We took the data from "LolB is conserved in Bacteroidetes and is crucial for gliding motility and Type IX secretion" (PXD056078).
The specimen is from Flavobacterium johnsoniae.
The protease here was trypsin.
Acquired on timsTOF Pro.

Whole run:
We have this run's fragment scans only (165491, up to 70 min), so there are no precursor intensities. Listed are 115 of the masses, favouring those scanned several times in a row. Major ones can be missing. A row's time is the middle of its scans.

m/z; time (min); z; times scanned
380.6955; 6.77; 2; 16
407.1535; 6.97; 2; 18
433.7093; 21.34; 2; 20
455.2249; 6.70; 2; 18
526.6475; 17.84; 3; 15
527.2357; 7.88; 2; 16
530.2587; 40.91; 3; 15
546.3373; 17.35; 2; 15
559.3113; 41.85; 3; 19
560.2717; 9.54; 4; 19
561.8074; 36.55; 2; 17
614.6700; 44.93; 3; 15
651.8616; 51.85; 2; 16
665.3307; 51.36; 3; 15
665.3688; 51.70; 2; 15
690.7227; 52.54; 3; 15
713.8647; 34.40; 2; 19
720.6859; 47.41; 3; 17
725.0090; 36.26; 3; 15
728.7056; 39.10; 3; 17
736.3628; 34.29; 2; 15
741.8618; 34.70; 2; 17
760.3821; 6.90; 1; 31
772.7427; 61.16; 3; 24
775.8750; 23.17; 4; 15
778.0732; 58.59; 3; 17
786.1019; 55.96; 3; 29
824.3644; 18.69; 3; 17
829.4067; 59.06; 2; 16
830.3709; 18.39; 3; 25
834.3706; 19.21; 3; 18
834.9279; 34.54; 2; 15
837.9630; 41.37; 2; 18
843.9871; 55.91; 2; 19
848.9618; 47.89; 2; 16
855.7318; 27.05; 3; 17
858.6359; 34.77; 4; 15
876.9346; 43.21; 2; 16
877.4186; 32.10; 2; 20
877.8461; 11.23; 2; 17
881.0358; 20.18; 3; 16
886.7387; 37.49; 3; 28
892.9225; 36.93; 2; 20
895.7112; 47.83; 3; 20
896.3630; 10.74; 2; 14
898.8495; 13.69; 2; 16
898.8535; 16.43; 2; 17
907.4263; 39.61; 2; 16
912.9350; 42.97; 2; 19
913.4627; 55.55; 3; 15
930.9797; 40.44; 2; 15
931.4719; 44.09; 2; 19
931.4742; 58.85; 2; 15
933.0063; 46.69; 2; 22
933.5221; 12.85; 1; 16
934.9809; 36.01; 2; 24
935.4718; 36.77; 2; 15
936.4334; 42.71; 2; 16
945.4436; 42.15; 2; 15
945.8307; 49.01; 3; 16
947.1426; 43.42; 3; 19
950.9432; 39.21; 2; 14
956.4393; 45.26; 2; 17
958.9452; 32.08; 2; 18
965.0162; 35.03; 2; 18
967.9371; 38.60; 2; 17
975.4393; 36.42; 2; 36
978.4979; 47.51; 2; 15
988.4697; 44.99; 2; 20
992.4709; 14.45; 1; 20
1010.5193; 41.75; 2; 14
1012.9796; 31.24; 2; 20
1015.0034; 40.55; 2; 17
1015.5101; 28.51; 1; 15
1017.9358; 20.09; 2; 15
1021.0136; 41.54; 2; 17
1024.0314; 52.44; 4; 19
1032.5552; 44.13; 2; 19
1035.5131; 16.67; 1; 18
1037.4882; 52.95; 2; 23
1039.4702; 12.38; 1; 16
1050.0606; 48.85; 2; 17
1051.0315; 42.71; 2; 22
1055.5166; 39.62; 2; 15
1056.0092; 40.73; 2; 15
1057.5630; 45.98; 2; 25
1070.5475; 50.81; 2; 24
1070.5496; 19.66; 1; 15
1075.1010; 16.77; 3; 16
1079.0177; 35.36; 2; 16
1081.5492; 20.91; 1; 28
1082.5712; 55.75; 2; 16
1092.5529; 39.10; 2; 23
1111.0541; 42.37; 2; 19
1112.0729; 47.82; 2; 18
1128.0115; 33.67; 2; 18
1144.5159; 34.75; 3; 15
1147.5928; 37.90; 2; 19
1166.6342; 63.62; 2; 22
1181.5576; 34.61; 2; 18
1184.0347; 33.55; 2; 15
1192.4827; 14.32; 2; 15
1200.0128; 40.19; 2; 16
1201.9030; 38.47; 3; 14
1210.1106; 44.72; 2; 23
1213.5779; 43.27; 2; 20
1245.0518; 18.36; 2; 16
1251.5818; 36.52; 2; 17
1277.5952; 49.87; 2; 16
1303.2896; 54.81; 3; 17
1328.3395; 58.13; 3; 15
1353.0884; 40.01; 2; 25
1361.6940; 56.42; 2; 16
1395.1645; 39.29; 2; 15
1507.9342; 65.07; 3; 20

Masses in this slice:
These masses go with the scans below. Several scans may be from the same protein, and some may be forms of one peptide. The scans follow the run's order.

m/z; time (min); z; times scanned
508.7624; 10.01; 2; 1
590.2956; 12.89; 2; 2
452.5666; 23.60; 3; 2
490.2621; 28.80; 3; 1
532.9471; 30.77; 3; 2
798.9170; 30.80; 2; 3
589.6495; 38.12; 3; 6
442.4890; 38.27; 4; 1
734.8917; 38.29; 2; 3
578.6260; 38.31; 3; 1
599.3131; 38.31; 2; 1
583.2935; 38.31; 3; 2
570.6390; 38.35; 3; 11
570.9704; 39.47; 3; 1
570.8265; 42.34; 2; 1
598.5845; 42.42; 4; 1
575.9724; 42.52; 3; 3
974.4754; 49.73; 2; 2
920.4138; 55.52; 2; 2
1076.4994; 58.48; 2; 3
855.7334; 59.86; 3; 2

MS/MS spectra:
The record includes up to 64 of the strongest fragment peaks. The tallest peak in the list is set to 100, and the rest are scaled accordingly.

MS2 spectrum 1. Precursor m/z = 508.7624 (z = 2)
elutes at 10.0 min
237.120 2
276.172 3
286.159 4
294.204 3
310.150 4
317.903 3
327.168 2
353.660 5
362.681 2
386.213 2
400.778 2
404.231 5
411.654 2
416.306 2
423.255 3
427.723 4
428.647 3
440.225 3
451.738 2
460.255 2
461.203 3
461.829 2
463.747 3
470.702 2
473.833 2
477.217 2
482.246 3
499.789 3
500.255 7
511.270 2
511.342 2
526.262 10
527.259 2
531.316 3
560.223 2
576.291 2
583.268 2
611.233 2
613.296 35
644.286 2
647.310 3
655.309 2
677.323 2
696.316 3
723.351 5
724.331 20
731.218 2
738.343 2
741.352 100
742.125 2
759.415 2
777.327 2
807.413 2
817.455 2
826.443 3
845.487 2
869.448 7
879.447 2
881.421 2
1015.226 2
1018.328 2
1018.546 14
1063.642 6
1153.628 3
Likeliest peptide: FKQSYTSR
ID confidence: confident
Explained peaks:
- 276.172: b2
- 386.213: b3-H2O
- 404.231: b3
- 500.255: parent-NH3(2+)
- 526.262: y4
- 613.296: y5
- 723.351: y6-H2O
- 724.331: y6-NH3
- 738.343: b6-NH3
- 741.352: y6
- 869.448: y7

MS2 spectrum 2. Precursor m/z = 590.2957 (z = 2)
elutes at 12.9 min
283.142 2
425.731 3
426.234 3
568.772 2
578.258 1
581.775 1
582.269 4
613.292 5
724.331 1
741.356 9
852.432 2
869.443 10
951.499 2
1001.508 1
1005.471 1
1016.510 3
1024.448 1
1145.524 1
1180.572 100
Relative to scan 1, this peptide measures about 163.07 Da heavier. The peaks in common include scan 1's y5, y6 and y7.
Likeliest peptide: YFKQSYTSR
ID confidence: confident
Explained peaks:
- 283.142: a2
- 581.775: parent-NH3(2+)
- 613.292: y5
- 724.331: y6-NH3
- 741.356: y6
- 852.432: y7-NH3
- 869.443: y7
- 1005.471: b8
- 1016.510: y8

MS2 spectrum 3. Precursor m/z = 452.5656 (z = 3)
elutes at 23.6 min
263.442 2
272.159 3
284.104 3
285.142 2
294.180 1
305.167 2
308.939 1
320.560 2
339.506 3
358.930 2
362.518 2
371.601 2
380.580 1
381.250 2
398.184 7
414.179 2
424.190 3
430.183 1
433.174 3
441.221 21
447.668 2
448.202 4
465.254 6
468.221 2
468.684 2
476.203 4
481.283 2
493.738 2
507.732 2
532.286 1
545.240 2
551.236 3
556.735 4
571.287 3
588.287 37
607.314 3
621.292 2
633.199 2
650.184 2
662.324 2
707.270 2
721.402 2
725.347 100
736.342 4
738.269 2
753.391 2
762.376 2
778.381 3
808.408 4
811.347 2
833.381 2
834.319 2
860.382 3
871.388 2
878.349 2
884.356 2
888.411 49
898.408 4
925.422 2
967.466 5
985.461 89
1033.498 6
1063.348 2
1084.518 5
Likeliest peptide: SALVPYHFHER
ID confidence: confident
Explained peaks:
- 272.159: b3
- 381.250: internal ALVP
- 398.184: internal PYH
- 414.179: internal FHE
- 424.190: y3-NH3
- 441.221: y3
- 551.236: internal HFHE
- 588.287: y4
- 725.347: y5
- 811.347: internal PYHFHE
- 871.388: y6-NH3
- 888.411: y6
- 967.466: y7-H2O
- 985.461: y7
- 1084.518: y8

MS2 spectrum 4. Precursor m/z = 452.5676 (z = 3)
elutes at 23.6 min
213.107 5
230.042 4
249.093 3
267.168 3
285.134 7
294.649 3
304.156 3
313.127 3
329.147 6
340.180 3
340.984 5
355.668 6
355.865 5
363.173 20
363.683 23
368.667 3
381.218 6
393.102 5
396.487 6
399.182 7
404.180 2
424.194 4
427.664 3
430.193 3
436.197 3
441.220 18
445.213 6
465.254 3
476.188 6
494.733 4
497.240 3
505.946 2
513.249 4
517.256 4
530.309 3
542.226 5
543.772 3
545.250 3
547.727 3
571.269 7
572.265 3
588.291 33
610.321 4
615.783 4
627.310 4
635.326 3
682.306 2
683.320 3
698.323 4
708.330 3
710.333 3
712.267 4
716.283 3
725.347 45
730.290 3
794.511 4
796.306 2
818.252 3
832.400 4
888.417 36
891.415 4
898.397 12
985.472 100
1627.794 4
The same precursor as scan 3 and at about the same time. The peaks in common include that scan's y3, y4, y5, y6 and y7.
Likeliest peptide: SALVPYHFHER
ID confidence: confident
Explained peaks:
- 285.134: internal HF
- 294.649: y4(2+)
- 304.156: y2
- 363.173: y5(2+)
- 424.194: y3-NH3
- 436.197: y6-NH3(2+)
- 441.220: y3
- 545.250: internal PYHF
- 571.269: y4-NH3
- 588.291: y4
- 682.306: internal PYHFH
- 708.330: y5-NH3
- 725.347: y5
- 888.417: y6
- 985.472: y7

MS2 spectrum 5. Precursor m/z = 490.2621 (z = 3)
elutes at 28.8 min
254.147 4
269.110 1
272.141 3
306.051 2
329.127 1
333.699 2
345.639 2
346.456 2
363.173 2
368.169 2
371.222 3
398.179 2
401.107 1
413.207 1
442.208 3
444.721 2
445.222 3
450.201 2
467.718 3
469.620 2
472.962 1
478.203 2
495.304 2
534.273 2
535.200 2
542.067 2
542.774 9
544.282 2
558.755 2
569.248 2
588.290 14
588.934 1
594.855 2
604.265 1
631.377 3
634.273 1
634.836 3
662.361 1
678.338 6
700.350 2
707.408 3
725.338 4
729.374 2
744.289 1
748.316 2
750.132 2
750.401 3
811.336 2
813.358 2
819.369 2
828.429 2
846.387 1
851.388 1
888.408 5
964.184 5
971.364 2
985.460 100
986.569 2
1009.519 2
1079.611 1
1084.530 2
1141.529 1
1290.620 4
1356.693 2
Relative to scan 4, this peptide measures about 113.08 Da heavier. Recurring here: that scan's y4, y5, y5(2+), y6 and y7.
Likeliest peptide: ISALVPYHFHER
ID confidence: confident
Explained peaks:
- 254.147: b3-H2O
- 363.173: y5(2+)
- 398.179: internal PYH
- 542.774: y8(2+)
- 588.290: y4
- 634.836: y10(2+)
- 678.338: y11(2+)
- 725.338: y5
- 888.408: y6
- 985.460: y7
- 1084.530: y8

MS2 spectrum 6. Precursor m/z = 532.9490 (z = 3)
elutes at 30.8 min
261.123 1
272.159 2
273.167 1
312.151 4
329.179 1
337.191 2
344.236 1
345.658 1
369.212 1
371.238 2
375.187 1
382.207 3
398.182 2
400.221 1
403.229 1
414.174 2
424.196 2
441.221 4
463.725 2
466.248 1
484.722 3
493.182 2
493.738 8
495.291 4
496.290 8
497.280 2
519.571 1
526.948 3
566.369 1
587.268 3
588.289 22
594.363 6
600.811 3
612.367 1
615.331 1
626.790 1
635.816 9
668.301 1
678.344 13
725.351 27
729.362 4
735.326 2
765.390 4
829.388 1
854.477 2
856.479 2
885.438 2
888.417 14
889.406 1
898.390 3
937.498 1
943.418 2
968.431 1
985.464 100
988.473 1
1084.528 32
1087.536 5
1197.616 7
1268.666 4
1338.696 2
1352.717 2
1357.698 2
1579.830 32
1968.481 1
Relative to scan 5, the neutral mass is about 128.06 Da heavier. Shared peaks include scan 5's y4, y5, y6, y7, y8 and y11(2+).
Likeliest peptide: QISALVPYHFHER
ID confidence: confident
Explained peaks:
- 261.123: internal PY
- 272.159: internal ISA
- 312.151: b3-NH3
- 329.179: b3
- 382.207: b4-H2O
- 398.182: internal PYH
- 400.221: b4
- 414.174: internal FHE
- 424.196: y3-NH3
- 441.221: y3
- 484.722: y7-NH3(2+)
- 495.291: b5-H2O
- 526.948: parent-H2O(3+)
- 588.289: y4
- 594.363: b6-H2O
- 612.367: b6
- 678.344: y11(2+)
- 725.351: y5
- 854.477: b8-H2O
- 888.417: y6
- 968.431: y7-NH3
- 985.464: y7
- 1084.528: y8
- 1197.616: y9
- 1268.666: y10

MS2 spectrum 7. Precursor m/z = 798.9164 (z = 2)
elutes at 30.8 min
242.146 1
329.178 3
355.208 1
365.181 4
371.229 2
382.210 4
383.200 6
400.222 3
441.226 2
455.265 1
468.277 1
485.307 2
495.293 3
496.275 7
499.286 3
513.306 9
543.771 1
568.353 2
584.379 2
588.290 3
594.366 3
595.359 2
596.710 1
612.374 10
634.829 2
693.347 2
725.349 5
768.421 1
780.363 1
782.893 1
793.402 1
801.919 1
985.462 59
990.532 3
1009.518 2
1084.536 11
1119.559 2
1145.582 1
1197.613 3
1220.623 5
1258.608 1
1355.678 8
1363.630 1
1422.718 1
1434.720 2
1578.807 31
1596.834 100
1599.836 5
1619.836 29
The same neutral mass as scan 6, at another charge and at about the same time. The peaks in common include that scan's b4, b6, y3, y4, y5, y7, y8 and y9.
Likeliest peptide: QISALVPYHFHER
ID confidence: confident
Explained peaks:
- 242.146: b2
- 329.178: b3
- 371.229: internal SALV
- 382.210: b4-H2O
- 383.200: b4-NH3
- 400.222: b4
- 441.226: y3
- 485.307: a5
- 495.293: b5-H2O
- 496.275: b5-NH3
- 513.306: b5
- 584.379: a6
- 588.290: y4
- 594.366: b6-H2O
- 612.374: b6
- 634.829: y10(2+)
- 725.349: y5
- 985.462: y7
- 1084.536: y8
- 1197.613: y9
- 1355.678: y11
- 1422.718: b12
- 1596.834: parent

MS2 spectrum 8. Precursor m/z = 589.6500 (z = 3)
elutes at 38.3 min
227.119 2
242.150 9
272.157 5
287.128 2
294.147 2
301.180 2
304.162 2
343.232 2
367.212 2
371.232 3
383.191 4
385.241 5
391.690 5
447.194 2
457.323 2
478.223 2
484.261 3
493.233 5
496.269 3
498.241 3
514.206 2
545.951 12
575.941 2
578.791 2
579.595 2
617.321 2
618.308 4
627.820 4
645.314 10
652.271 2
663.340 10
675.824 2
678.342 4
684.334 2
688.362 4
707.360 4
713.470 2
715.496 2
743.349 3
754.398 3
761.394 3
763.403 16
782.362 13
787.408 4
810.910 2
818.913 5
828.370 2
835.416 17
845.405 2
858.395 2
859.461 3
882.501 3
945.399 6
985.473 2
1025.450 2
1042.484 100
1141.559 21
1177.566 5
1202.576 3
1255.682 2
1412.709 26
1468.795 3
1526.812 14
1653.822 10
Likeliest peptide: IQISALVPYHFH[Carbamidomethyl]ER
ID confidence: leaning
Explained peaks:
- 242.150: b2
- 304.162: y2
- 371.232: internal SALV
- 391.690: y5(2+)
- 496.269: b5-NH3
- 498.241: y3
- 627.820: y9(2+)
- 645.314: y4
- 663.340: y10(2+)
- 754.398: y12-H2O(2+)
- 763.403: y12(2+)
- 782.362: y5
- 818.913: y13-NH3(2+)
- 1025.450: y7-NH3
- 1042.484: y7
- 1141.559: y8
- 1412.709: y11
- 1653.822: y13

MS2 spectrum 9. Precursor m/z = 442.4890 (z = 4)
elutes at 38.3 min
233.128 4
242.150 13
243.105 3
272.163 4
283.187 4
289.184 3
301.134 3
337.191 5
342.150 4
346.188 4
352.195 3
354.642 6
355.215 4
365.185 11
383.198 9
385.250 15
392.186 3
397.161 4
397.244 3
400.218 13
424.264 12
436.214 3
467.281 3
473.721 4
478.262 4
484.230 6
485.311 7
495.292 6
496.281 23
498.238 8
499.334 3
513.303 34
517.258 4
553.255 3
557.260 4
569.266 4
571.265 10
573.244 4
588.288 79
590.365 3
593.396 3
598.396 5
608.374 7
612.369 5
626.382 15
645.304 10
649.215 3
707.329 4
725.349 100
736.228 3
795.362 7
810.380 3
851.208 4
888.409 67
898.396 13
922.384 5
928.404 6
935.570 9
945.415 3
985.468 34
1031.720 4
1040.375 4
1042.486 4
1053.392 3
Likeliest peptide: IQISALVPYHFH[Carbamidomethyl]ER
ID confidence: leaning
Also possible: IQISALVPYHFHE[Carbamidomethyl]R (doubtful)
The doubt is over which residue is modified.
Explained peaks (top candidate):
- 242.150: b2
- 495.292: b5-H2O
- 496.281: b5-NH3
- 498.238: y3
- 513.303: b5
- 571.265: y8(2+)
- 608.374: b6-H2O
- 626.382: b6
- 645.304: y4
- 928.404: y6-NH3
- 945.415: y6
- 1042.486: y7

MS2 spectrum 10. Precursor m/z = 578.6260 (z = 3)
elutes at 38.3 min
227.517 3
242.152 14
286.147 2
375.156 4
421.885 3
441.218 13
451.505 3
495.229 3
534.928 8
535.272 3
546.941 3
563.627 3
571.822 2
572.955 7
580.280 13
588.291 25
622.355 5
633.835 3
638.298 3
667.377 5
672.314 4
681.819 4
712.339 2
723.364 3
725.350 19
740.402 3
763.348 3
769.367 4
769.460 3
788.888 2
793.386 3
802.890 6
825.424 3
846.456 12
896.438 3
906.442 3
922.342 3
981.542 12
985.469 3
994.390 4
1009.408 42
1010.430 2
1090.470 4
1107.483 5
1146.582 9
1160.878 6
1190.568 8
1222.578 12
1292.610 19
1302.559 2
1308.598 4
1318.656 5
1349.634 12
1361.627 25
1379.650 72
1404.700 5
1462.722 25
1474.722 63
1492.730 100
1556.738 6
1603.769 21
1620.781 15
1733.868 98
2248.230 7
Likeliest peptide: unassigned

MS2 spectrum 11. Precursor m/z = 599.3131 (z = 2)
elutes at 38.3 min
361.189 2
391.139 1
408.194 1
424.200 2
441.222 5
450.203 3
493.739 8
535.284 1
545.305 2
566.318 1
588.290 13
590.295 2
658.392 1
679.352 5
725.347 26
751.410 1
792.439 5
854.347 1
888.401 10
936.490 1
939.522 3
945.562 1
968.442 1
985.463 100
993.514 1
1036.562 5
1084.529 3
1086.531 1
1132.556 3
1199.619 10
Compared with scan 3, this peptide measures about 158.06 Da lighter. The peaks in common include that scan's y3, y4, y5, y6, y7 and y8.
Likeliest peptide: LVPYHFHER
ID confidence: confident
Explained peaks:
- 424.200: y3-NH3
- 441.222: y3
- 588.290: y4
- 725.347: y5
- 888.401: y6
- 968.442: y7-NH3
- 985.463: y7
- 1084.529: y8

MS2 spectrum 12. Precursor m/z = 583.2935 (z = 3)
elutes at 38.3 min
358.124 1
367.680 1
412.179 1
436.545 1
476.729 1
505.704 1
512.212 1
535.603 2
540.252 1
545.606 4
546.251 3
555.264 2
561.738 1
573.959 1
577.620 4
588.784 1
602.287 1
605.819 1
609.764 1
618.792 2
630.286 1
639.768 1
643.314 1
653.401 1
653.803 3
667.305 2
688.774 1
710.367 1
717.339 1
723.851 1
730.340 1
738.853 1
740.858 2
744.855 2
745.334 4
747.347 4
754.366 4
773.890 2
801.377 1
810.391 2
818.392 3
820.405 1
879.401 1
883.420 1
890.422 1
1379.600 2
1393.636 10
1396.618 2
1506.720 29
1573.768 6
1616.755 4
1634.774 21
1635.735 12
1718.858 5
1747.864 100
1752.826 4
Likeliest peptide: IQISALVPYHFHER with a potassium ion in place of a proton (+37.956 Da); the site is not settled
ID confidence: fairly confident
Explained peaks:
- 512.212: y7(2+)
- 561.738: y8(2+)
- 577.620: parent-NH3(3+)
- 653.803: y10(2+)
- 744.855: y12-H2O(2+)
- 1393.636: y11
- 1506.720: y12
- 1573.768: b13
- 1616.755: y13-H2O
- 1634.774: y13
- 1747.864: parent

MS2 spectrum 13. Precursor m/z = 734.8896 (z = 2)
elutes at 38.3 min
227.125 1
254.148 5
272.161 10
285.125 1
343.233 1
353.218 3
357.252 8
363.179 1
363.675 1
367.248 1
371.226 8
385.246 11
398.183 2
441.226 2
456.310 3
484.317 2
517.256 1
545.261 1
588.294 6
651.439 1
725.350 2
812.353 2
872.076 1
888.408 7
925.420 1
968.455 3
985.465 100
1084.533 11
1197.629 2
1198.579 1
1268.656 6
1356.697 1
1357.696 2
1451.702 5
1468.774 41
The same neutral mass as scan 5, at another charge, but 10 min later. Shared peaks include scan 5's y4, y5, y6, y7 and y8.
Likeliest peptide: ISALVPYHFHER
ID confidence: confident
Explained peaks:
- 254.148: b3-H2O
- 272.161: b3
- 357.252: a4
- 385.246: b4
- 398.183: internal PYH
- 441.226: y3
- 484.317: b5
- 588.294: y4
- 725.350: y5
- 888.408: y6
- 968.455: y7-NH3
- 985.465: y7
- 1084.533: y8
- 1197.629: y9
- 1268.656: y10
- 1468.774: parent

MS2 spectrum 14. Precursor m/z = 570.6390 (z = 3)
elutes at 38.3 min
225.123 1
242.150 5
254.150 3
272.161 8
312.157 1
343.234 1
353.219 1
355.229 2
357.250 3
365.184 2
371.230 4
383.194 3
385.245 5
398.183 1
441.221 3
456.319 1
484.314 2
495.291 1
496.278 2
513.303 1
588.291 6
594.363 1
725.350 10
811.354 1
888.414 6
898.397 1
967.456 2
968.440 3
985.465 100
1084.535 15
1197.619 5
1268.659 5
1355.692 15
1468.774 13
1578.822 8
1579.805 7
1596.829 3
Compared with scan 12, this peptide measures about 37.96 Da lighter. Shifted by that mass: that scan's y11 to 1355.692, y12 to 1468.774, y13 to 1596.829.
Likeliest peptide: IQISALVPYHFHER
ID confidence: confident
Explained peaks:
- 225.123: b2-NH3
- 242.150: b2
- 254.150: internal ISA-H2O
- 272.161: internal ISA
- 371.230: internal SALV
- 385.245: internal ISAL
- 398.183: internal PYH
- 441.221: y3
- 495.291: b5-H2O
- 496.278: b5-NH3
- 513.303: b5
- 588.291: y4
- 725.350: y5
- 811.354: internal PYHFHE
- 888.414: y6
- 967.456: y7-H2O
- 968.440: y7-NH3
- 985.465: y7
- 1084.535: y8
- 1197.619: y9
- 1268.659: y10
- 1355.692: y11
- 1468.774: y12
- 1578.822: y13-H2O
- 1579.805: y13-NH3
- 1596.829: y13

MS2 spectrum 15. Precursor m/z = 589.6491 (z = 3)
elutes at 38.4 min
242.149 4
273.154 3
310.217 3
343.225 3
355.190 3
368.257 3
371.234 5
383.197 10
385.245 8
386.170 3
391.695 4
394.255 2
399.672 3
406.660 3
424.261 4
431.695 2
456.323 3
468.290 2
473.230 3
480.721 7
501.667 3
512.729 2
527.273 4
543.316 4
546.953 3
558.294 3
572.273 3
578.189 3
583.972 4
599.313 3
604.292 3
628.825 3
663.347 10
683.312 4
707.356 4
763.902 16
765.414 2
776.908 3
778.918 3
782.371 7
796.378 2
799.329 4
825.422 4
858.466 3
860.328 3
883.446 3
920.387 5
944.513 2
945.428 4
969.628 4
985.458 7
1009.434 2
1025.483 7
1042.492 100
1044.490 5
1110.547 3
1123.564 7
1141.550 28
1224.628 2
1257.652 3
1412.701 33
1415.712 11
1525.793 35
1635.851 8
Likeliest peptide: IQISALVPYH[Carbamidomethyl]FHER
ID confidence: doubtful
Also possible: IQISALVPYHFH[Carbamidomethyl]ER (doubtful)
The doubt is over which residue is modified.
Explained peaks (top candidate):
- 242.149: b2
- 385.245: internal ISAL
- 391.695: y5(2+)
- 424.261: b4-H2O
- 583.972: parent-NH3(3+)
- 663.347: y10(2+)
- 782.371: y5
- 945.428: y6
- 1042.492: y7
- 1123.564: y8-H2O
- 1141.550: y8
- 1412.701: y11
- 1525.793: y12
- 1635.851: y13-H2O

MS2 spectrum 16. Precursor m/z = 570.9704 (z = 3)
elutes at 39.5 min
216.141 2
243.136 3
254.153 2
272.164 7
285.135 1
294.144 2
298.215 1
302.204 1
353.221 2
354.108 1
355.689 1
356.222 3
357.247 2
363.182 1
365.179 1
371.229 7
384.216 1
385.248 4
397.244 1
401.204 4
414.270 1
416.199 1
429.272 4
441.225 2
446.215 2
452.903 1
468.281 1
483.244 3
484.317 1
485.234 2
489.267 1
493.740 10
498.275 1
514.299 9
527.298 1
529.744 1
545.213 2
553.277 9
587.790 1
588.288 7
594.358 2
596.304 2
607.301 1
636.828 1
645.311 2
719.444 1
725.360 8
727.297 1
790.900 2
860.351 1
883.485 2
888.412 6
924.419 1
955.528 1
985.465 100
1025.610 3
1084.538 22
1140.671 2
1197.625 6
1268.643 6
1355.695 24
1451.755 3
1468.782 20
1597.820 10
Relative to scan 14, this peptide measures about 0.99 Da heavier. The peaks in common include scan 14's y5, y6, y7, y8, y9, y10, y11 and y12. Shifted by that mass: that scan's b5 to 514.299, y13 to 1597.820.
Likeliest peptide: IQ[Deamidated]ISALVPYHFHER
ID confidence: confident
Explained peaks:
- 243.136: b2
- 254.153: internal ISA-H2O
- 272.164: internal ISA
- 285.135: internal HF
- 356.222: b3
- 363.182: y5(2+)
- 371.229: internal SALV
- 385.248: internal ISAL
- 401.204: internal Q[Deamidated]ISA
- 441.225: y3
- 514.299: b5
- 588.288: y4
- 725.360: y5
- 790.900: y13-NH3(2+)
- 888.412: y6
- 985.465: y7
- 1084.538: y8
- 1197.625: y9
- 1268.643: y10
- 1355.695: y11
- 1451.755: y12-NH3
- 1468.782: y12
- 1597.820: y13

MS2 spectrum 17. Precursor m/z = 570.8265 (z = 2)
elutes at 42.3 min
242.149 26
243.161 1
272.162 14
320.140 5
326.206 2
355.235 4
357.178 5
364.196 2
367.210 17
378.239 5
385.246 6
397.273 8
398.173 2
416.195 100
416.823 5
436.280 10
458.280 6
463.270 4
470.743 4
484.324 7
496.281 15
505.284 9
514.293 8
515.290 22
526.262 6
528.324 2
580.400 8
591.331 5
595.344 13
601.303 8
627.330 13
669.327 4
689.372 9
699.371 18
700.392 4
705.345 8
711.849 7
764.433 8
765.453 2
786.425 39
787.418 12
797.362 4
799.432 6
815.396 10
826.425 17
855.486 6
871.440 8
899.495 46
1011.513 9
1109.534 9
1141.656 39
Likeliest peptide: IQISALVPYH
ID confidence: tentative
Explained peaks:
- 242.149: b2
- 272.162: internal ISA
- 355.235: b3
- 385.246: internal ISAL
- 416.195: y3
- 496.281: b5-NH3
- 505.284: y9-H2O(2+)
- 699.371: y6
- 786.425: y7
- 899.495: y8

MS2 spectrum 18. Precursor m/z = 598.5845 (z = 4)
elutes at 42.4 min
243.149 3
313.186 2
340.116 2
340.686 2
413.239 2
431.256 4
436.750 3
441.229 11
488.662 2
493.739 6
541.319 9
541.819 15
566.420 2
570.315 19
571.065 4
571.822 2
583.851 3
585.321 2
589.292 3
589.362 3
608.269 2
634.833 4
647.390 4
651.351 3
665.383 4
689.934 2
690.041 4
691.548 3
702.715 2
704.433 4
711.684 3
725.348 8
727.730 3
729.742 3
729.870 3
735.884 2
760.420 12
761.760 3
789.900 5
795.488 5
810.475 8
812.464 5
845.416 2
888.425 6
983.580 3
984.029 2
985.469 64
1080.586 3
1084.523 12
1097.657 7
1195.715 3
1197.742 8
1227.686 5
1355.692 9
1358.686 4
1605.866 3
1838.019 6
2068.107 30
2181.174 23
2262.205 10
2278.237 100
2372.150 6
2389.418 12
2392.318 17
Against scan 14, this peptide measures about 681.41 Da heavier. The peaks in common include that scan's y3, y5, y6, y7, y8 and y11. Shifted by that mass: scan 14's y13 to 2278.237 (y19 here).
Likeliest peptide: IPITEKIQISALVPYHFHER
ID confidence: confident
Explained peaks:
- 441.229: y3
- 570.315: y19(4+)
- 634.833: y10(2+)
- 665.383: b6-NH3
- 690.041: y17(3+)
- 725.348: y5
- 727.730: y18(3+)
- 789.900: y13-H2O(2+)
- 795.488: b7
- 888.425: y6
- 984.029: y16(2+)
- 985.469: y7
- 1084.523: y8
- 1355.692: y11
- 1838.019: y15
- 2068.107: y17
- 2181.174: y18
- 2278.237: y19

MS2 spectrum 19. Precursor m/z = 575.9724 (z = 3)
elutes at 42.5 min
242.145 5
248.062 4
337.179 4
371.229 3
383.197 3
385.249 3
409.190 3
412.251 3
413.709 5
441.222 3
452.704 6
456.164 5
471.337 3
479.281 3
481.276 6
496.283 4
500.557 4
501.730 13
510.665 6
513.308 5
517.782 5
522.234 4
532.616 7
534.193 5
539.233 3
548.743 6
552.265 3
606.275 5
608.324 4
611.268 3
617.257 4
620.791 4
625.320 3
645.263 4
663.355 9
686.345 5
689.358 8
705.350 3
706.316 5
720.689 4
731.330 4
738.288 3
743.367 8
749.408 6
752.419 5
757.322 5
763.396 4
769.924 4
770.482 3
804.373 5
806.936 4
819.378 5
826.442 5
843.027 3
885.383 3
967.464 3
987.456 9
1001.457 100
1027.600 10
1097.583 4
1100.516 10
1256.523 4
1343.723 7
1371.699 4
Likeliest peptide: IQISALVPYH[Oxidation]FHER
ID confidence: doubtful
Explained peaks:
- 371.229: internal SALV
- 441.222: y3
- 452.704: y6(2+)
- 496.283: b5-NH3
- 513.308: b5
- 686.345: y11(2+)
- 1001.457: y7
- 1100.516: y8
- 1371.699: y11

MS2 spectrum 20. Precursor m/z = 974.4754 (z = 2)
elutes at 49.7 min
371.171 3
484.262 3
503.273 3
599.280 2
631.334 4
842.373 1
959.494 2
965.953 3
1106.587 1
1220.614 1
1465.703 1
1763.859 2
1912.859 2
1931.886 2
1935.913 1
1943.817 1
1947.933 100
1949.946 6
Likeliest peptide: SPWIDENFNTIQAWAR
ID confidence: confident
Explained peaks:
- 371.171: b3
- 484.262: b4
- 503.273: y4
- 599.280: b5
- 631.334: y5
- 842.373: b7
- 959.494: y8
- 965.953: parent-NH3(2+)
- 1106.587: y9
- 1220.614: y10
- 1763.859: y14
- 1947.933: parent

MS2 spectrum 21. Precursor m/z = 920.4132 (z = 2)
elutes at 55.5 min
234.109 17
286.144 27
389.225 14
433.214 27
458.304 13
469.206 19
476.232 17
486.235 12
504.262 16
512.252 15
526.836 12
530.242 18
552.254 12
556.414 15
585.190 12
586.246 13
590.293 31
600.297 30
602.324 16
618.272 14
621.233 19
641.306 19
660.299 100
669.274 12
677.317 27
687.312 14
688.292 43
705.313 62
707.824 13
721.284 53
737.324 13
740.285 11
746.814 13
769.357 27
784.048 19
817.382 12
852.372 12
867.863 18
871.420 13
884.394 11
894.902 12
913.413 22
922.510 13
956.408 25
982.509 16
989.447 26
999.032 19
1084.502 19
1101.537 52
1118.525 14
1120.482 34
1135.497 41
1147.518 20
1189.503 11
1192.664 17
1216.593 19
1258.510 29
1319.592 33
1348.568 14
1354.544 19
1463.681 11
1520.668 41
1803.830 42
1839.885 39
Likeliest peptide: DGIFANSPWIDENFNT
ID confidence: fairly confident
Explained peaks:
- 234.109: y2
- 286.144: b3
- 433.214: b4
- 486.235: b5-H2O
- 512.252: internal PWID
- 687.312: b7-H2O
- 688.292: b7-NH3
- 705.313: b7
- 721.284: y6-H2O
- 852.372: y7
- 1084.502: b10-NH3
- 1101.537: b10
- 1135.497: y9

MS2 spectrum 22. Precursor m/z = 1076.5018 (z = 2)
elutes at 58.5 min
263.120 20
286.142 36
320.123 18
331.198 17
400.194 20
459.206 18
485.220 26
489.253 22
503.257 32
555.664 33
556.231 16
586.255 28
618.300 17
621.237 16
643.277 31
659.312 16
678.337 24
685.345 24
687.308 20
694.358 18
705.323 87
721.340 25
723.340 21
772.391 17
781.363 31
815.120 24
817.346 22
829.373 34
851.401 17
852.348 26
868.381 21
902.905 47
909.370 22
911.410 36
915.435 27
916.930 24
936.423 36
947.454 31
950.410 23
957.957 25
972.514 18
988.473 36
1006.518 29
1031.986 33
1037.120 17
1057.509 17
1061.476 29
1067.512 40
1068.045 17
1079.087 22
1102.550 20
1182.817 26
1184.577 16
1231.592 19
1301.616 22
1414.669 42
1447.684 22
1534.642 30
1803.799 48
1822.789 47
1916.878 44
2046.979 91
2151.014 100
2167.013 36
Against scan 21, this peptide measures about 312.18 Da heavier. The peaks in common include scan 21's b3 and b7. Shifted by that mass: scan 21's y9 to 1447.684 (y12 here).
Likeliest peptide: DGIFANSPWIDENFNTIQA
ID confidence: tentative
Explained peaks:
- 286.142: b3
- 331.198: y3
- 618.300: b6
- 687.308: b7-H2O
- 705.323: b7
- 1067.512: parent-H2O(2+)
- 1447.684: y12
- 1803.799: b16-H2O
- 1916.878: b17-H2O

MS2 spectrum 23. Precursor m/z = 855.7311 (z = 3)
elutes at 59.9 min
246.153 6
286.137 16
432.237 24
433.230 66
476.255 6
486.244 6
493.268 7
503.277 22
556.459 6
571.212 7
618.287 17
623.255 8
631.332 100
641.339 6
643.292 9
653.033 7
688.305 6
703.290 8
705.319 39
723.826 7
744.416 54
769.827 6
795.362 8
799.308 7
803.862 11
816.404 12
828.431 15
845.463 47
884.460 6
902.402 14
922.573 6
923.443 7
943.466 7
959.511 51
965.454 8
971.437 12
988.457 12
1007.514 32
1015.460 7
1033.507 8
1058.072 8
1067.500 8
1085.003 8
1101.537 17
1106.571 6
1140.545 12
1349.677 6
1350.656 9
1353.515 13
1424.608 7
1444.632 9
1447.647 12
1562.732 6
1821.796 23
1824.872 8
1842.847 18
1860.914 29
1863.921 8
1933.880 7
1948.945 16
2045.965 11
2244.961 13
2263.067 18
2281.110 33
Relative to scan 20, the neutral mass is about 617.24 Da heavier. Recurring here: that scan's y4, y5, y8 and y9.
Likeliest peptide: DGIFANSPWIDENFNTIQAWAR
ID confidence: fairly confident
Explained peaks:
- 246.153: y2
- 286.137: b3
- 432.237: y3
- 486.244: b5-H2O
- 503.277: y4
- 618.287: b6
- 631.332: y5
- 688.305: b7-NH3
- 705.319: b7
- 744.416: y6
- 828.431: y7-NH3
- 845.463: y7
- 959.511: y8
- 965.454: y16-H2O(2+)
- 971.437: b9-NH3
- 988.457: b9
- 1101.537: b10
- 1106.571: y9
- 1140.545: y19(2+)
- 1349.677: y11
- 1447.647: y12-NH3
- 1821.796: b16
- 1860.914: y15
- 2263.067: y19-NH3

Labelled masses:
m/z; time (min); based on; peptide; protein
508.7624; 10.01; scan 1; FKQSYTSR; Transporter (A0A1M5JLB0)
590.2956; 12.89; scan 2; YFKQSYTSR; Transporter (A0A1M5JLB0)
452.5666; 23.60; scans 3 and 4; SALVPYHFHER; Transporter (A0A1M5JLB0)
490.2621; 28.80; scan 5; ISALVPYHFHER; Transporter (A0A1M5JLB0)
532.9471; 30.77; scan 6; QISALVPYHFHER; Transporter (A0A1M5JLB0)
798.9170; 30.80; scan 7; QISALVPYHFHER; Transporter (A0A1M5JLB0)
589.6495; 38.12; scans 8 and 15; IQISALVPYHFH[Carbamidomethyl]ER (uncertain); Transporter (A0A1M5JLB0), if the peptide is right
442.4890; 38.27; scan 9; IQISALVPYHFH[Carbamidomethyl]ER (uncertain); Transporter (A0A1M5JLB0), if the peptide is right
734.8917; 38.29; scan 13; ISALVPYHFHER; Transporter (A0A1M5JLB0)
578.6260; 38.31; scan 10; not assigned; -
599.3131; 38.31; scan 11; LVPYHFHER; Transporter (A0A1M5JLB0)
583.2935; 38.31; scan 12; IQISALVPYHFHER with a potassium ion in place of a proton (+37.956 Da); the site is not settled; Transporter (A0A1M5JLB0)
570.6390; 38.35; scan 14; IQISALVPYHFHER; Transporter (A0A1M5JLB0)
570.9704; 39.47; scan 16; IQ[Deamidated]ISALVPYHFHER; Transporter (A0A1M5JLB0)
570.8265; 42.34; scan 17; IQISALVPYH (only a guess); Transporter (A0A1M5JLB0), if the peptide is right
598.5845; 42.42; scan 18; IPITEKIQISALVPYHFHER; Transporter (A0A1M5JLB0)
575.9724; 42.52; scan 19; IQISALVPYH[Oxidation]FHER (only a guess); Transporter (A0A1M5JLB0), if the peptide is right
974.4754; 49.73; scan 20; SPWIDENFNTIQAWAR; Transporter (A0A1M5JLB0)
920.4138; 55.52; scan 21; DGIFANSPWIDENFNT; Transporter (A0A1M5JLB0)
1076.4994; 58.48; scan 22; DGIFANSPWIDENFNTIQA (uncertain); Transporter (A0A1M5JLB0), if the peptide is right
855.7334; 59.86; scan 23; DGIFANSPWIDENFNTIQAWAR; Transporter (A0A1M5JLB0)

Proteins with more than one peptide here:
- Scans 1, 2, 3, 4, 5, 6, 7, 11, 12, 13, 14, 16, 18, 20, 21 and 23: 11 peptides of Transporter (SAMN05444388_102590, A0A1M5JLB0). These scans cover residues 68-118 of its 319 residues. Scans 8, 9, 15, 17, 19 and 22 may belong here too.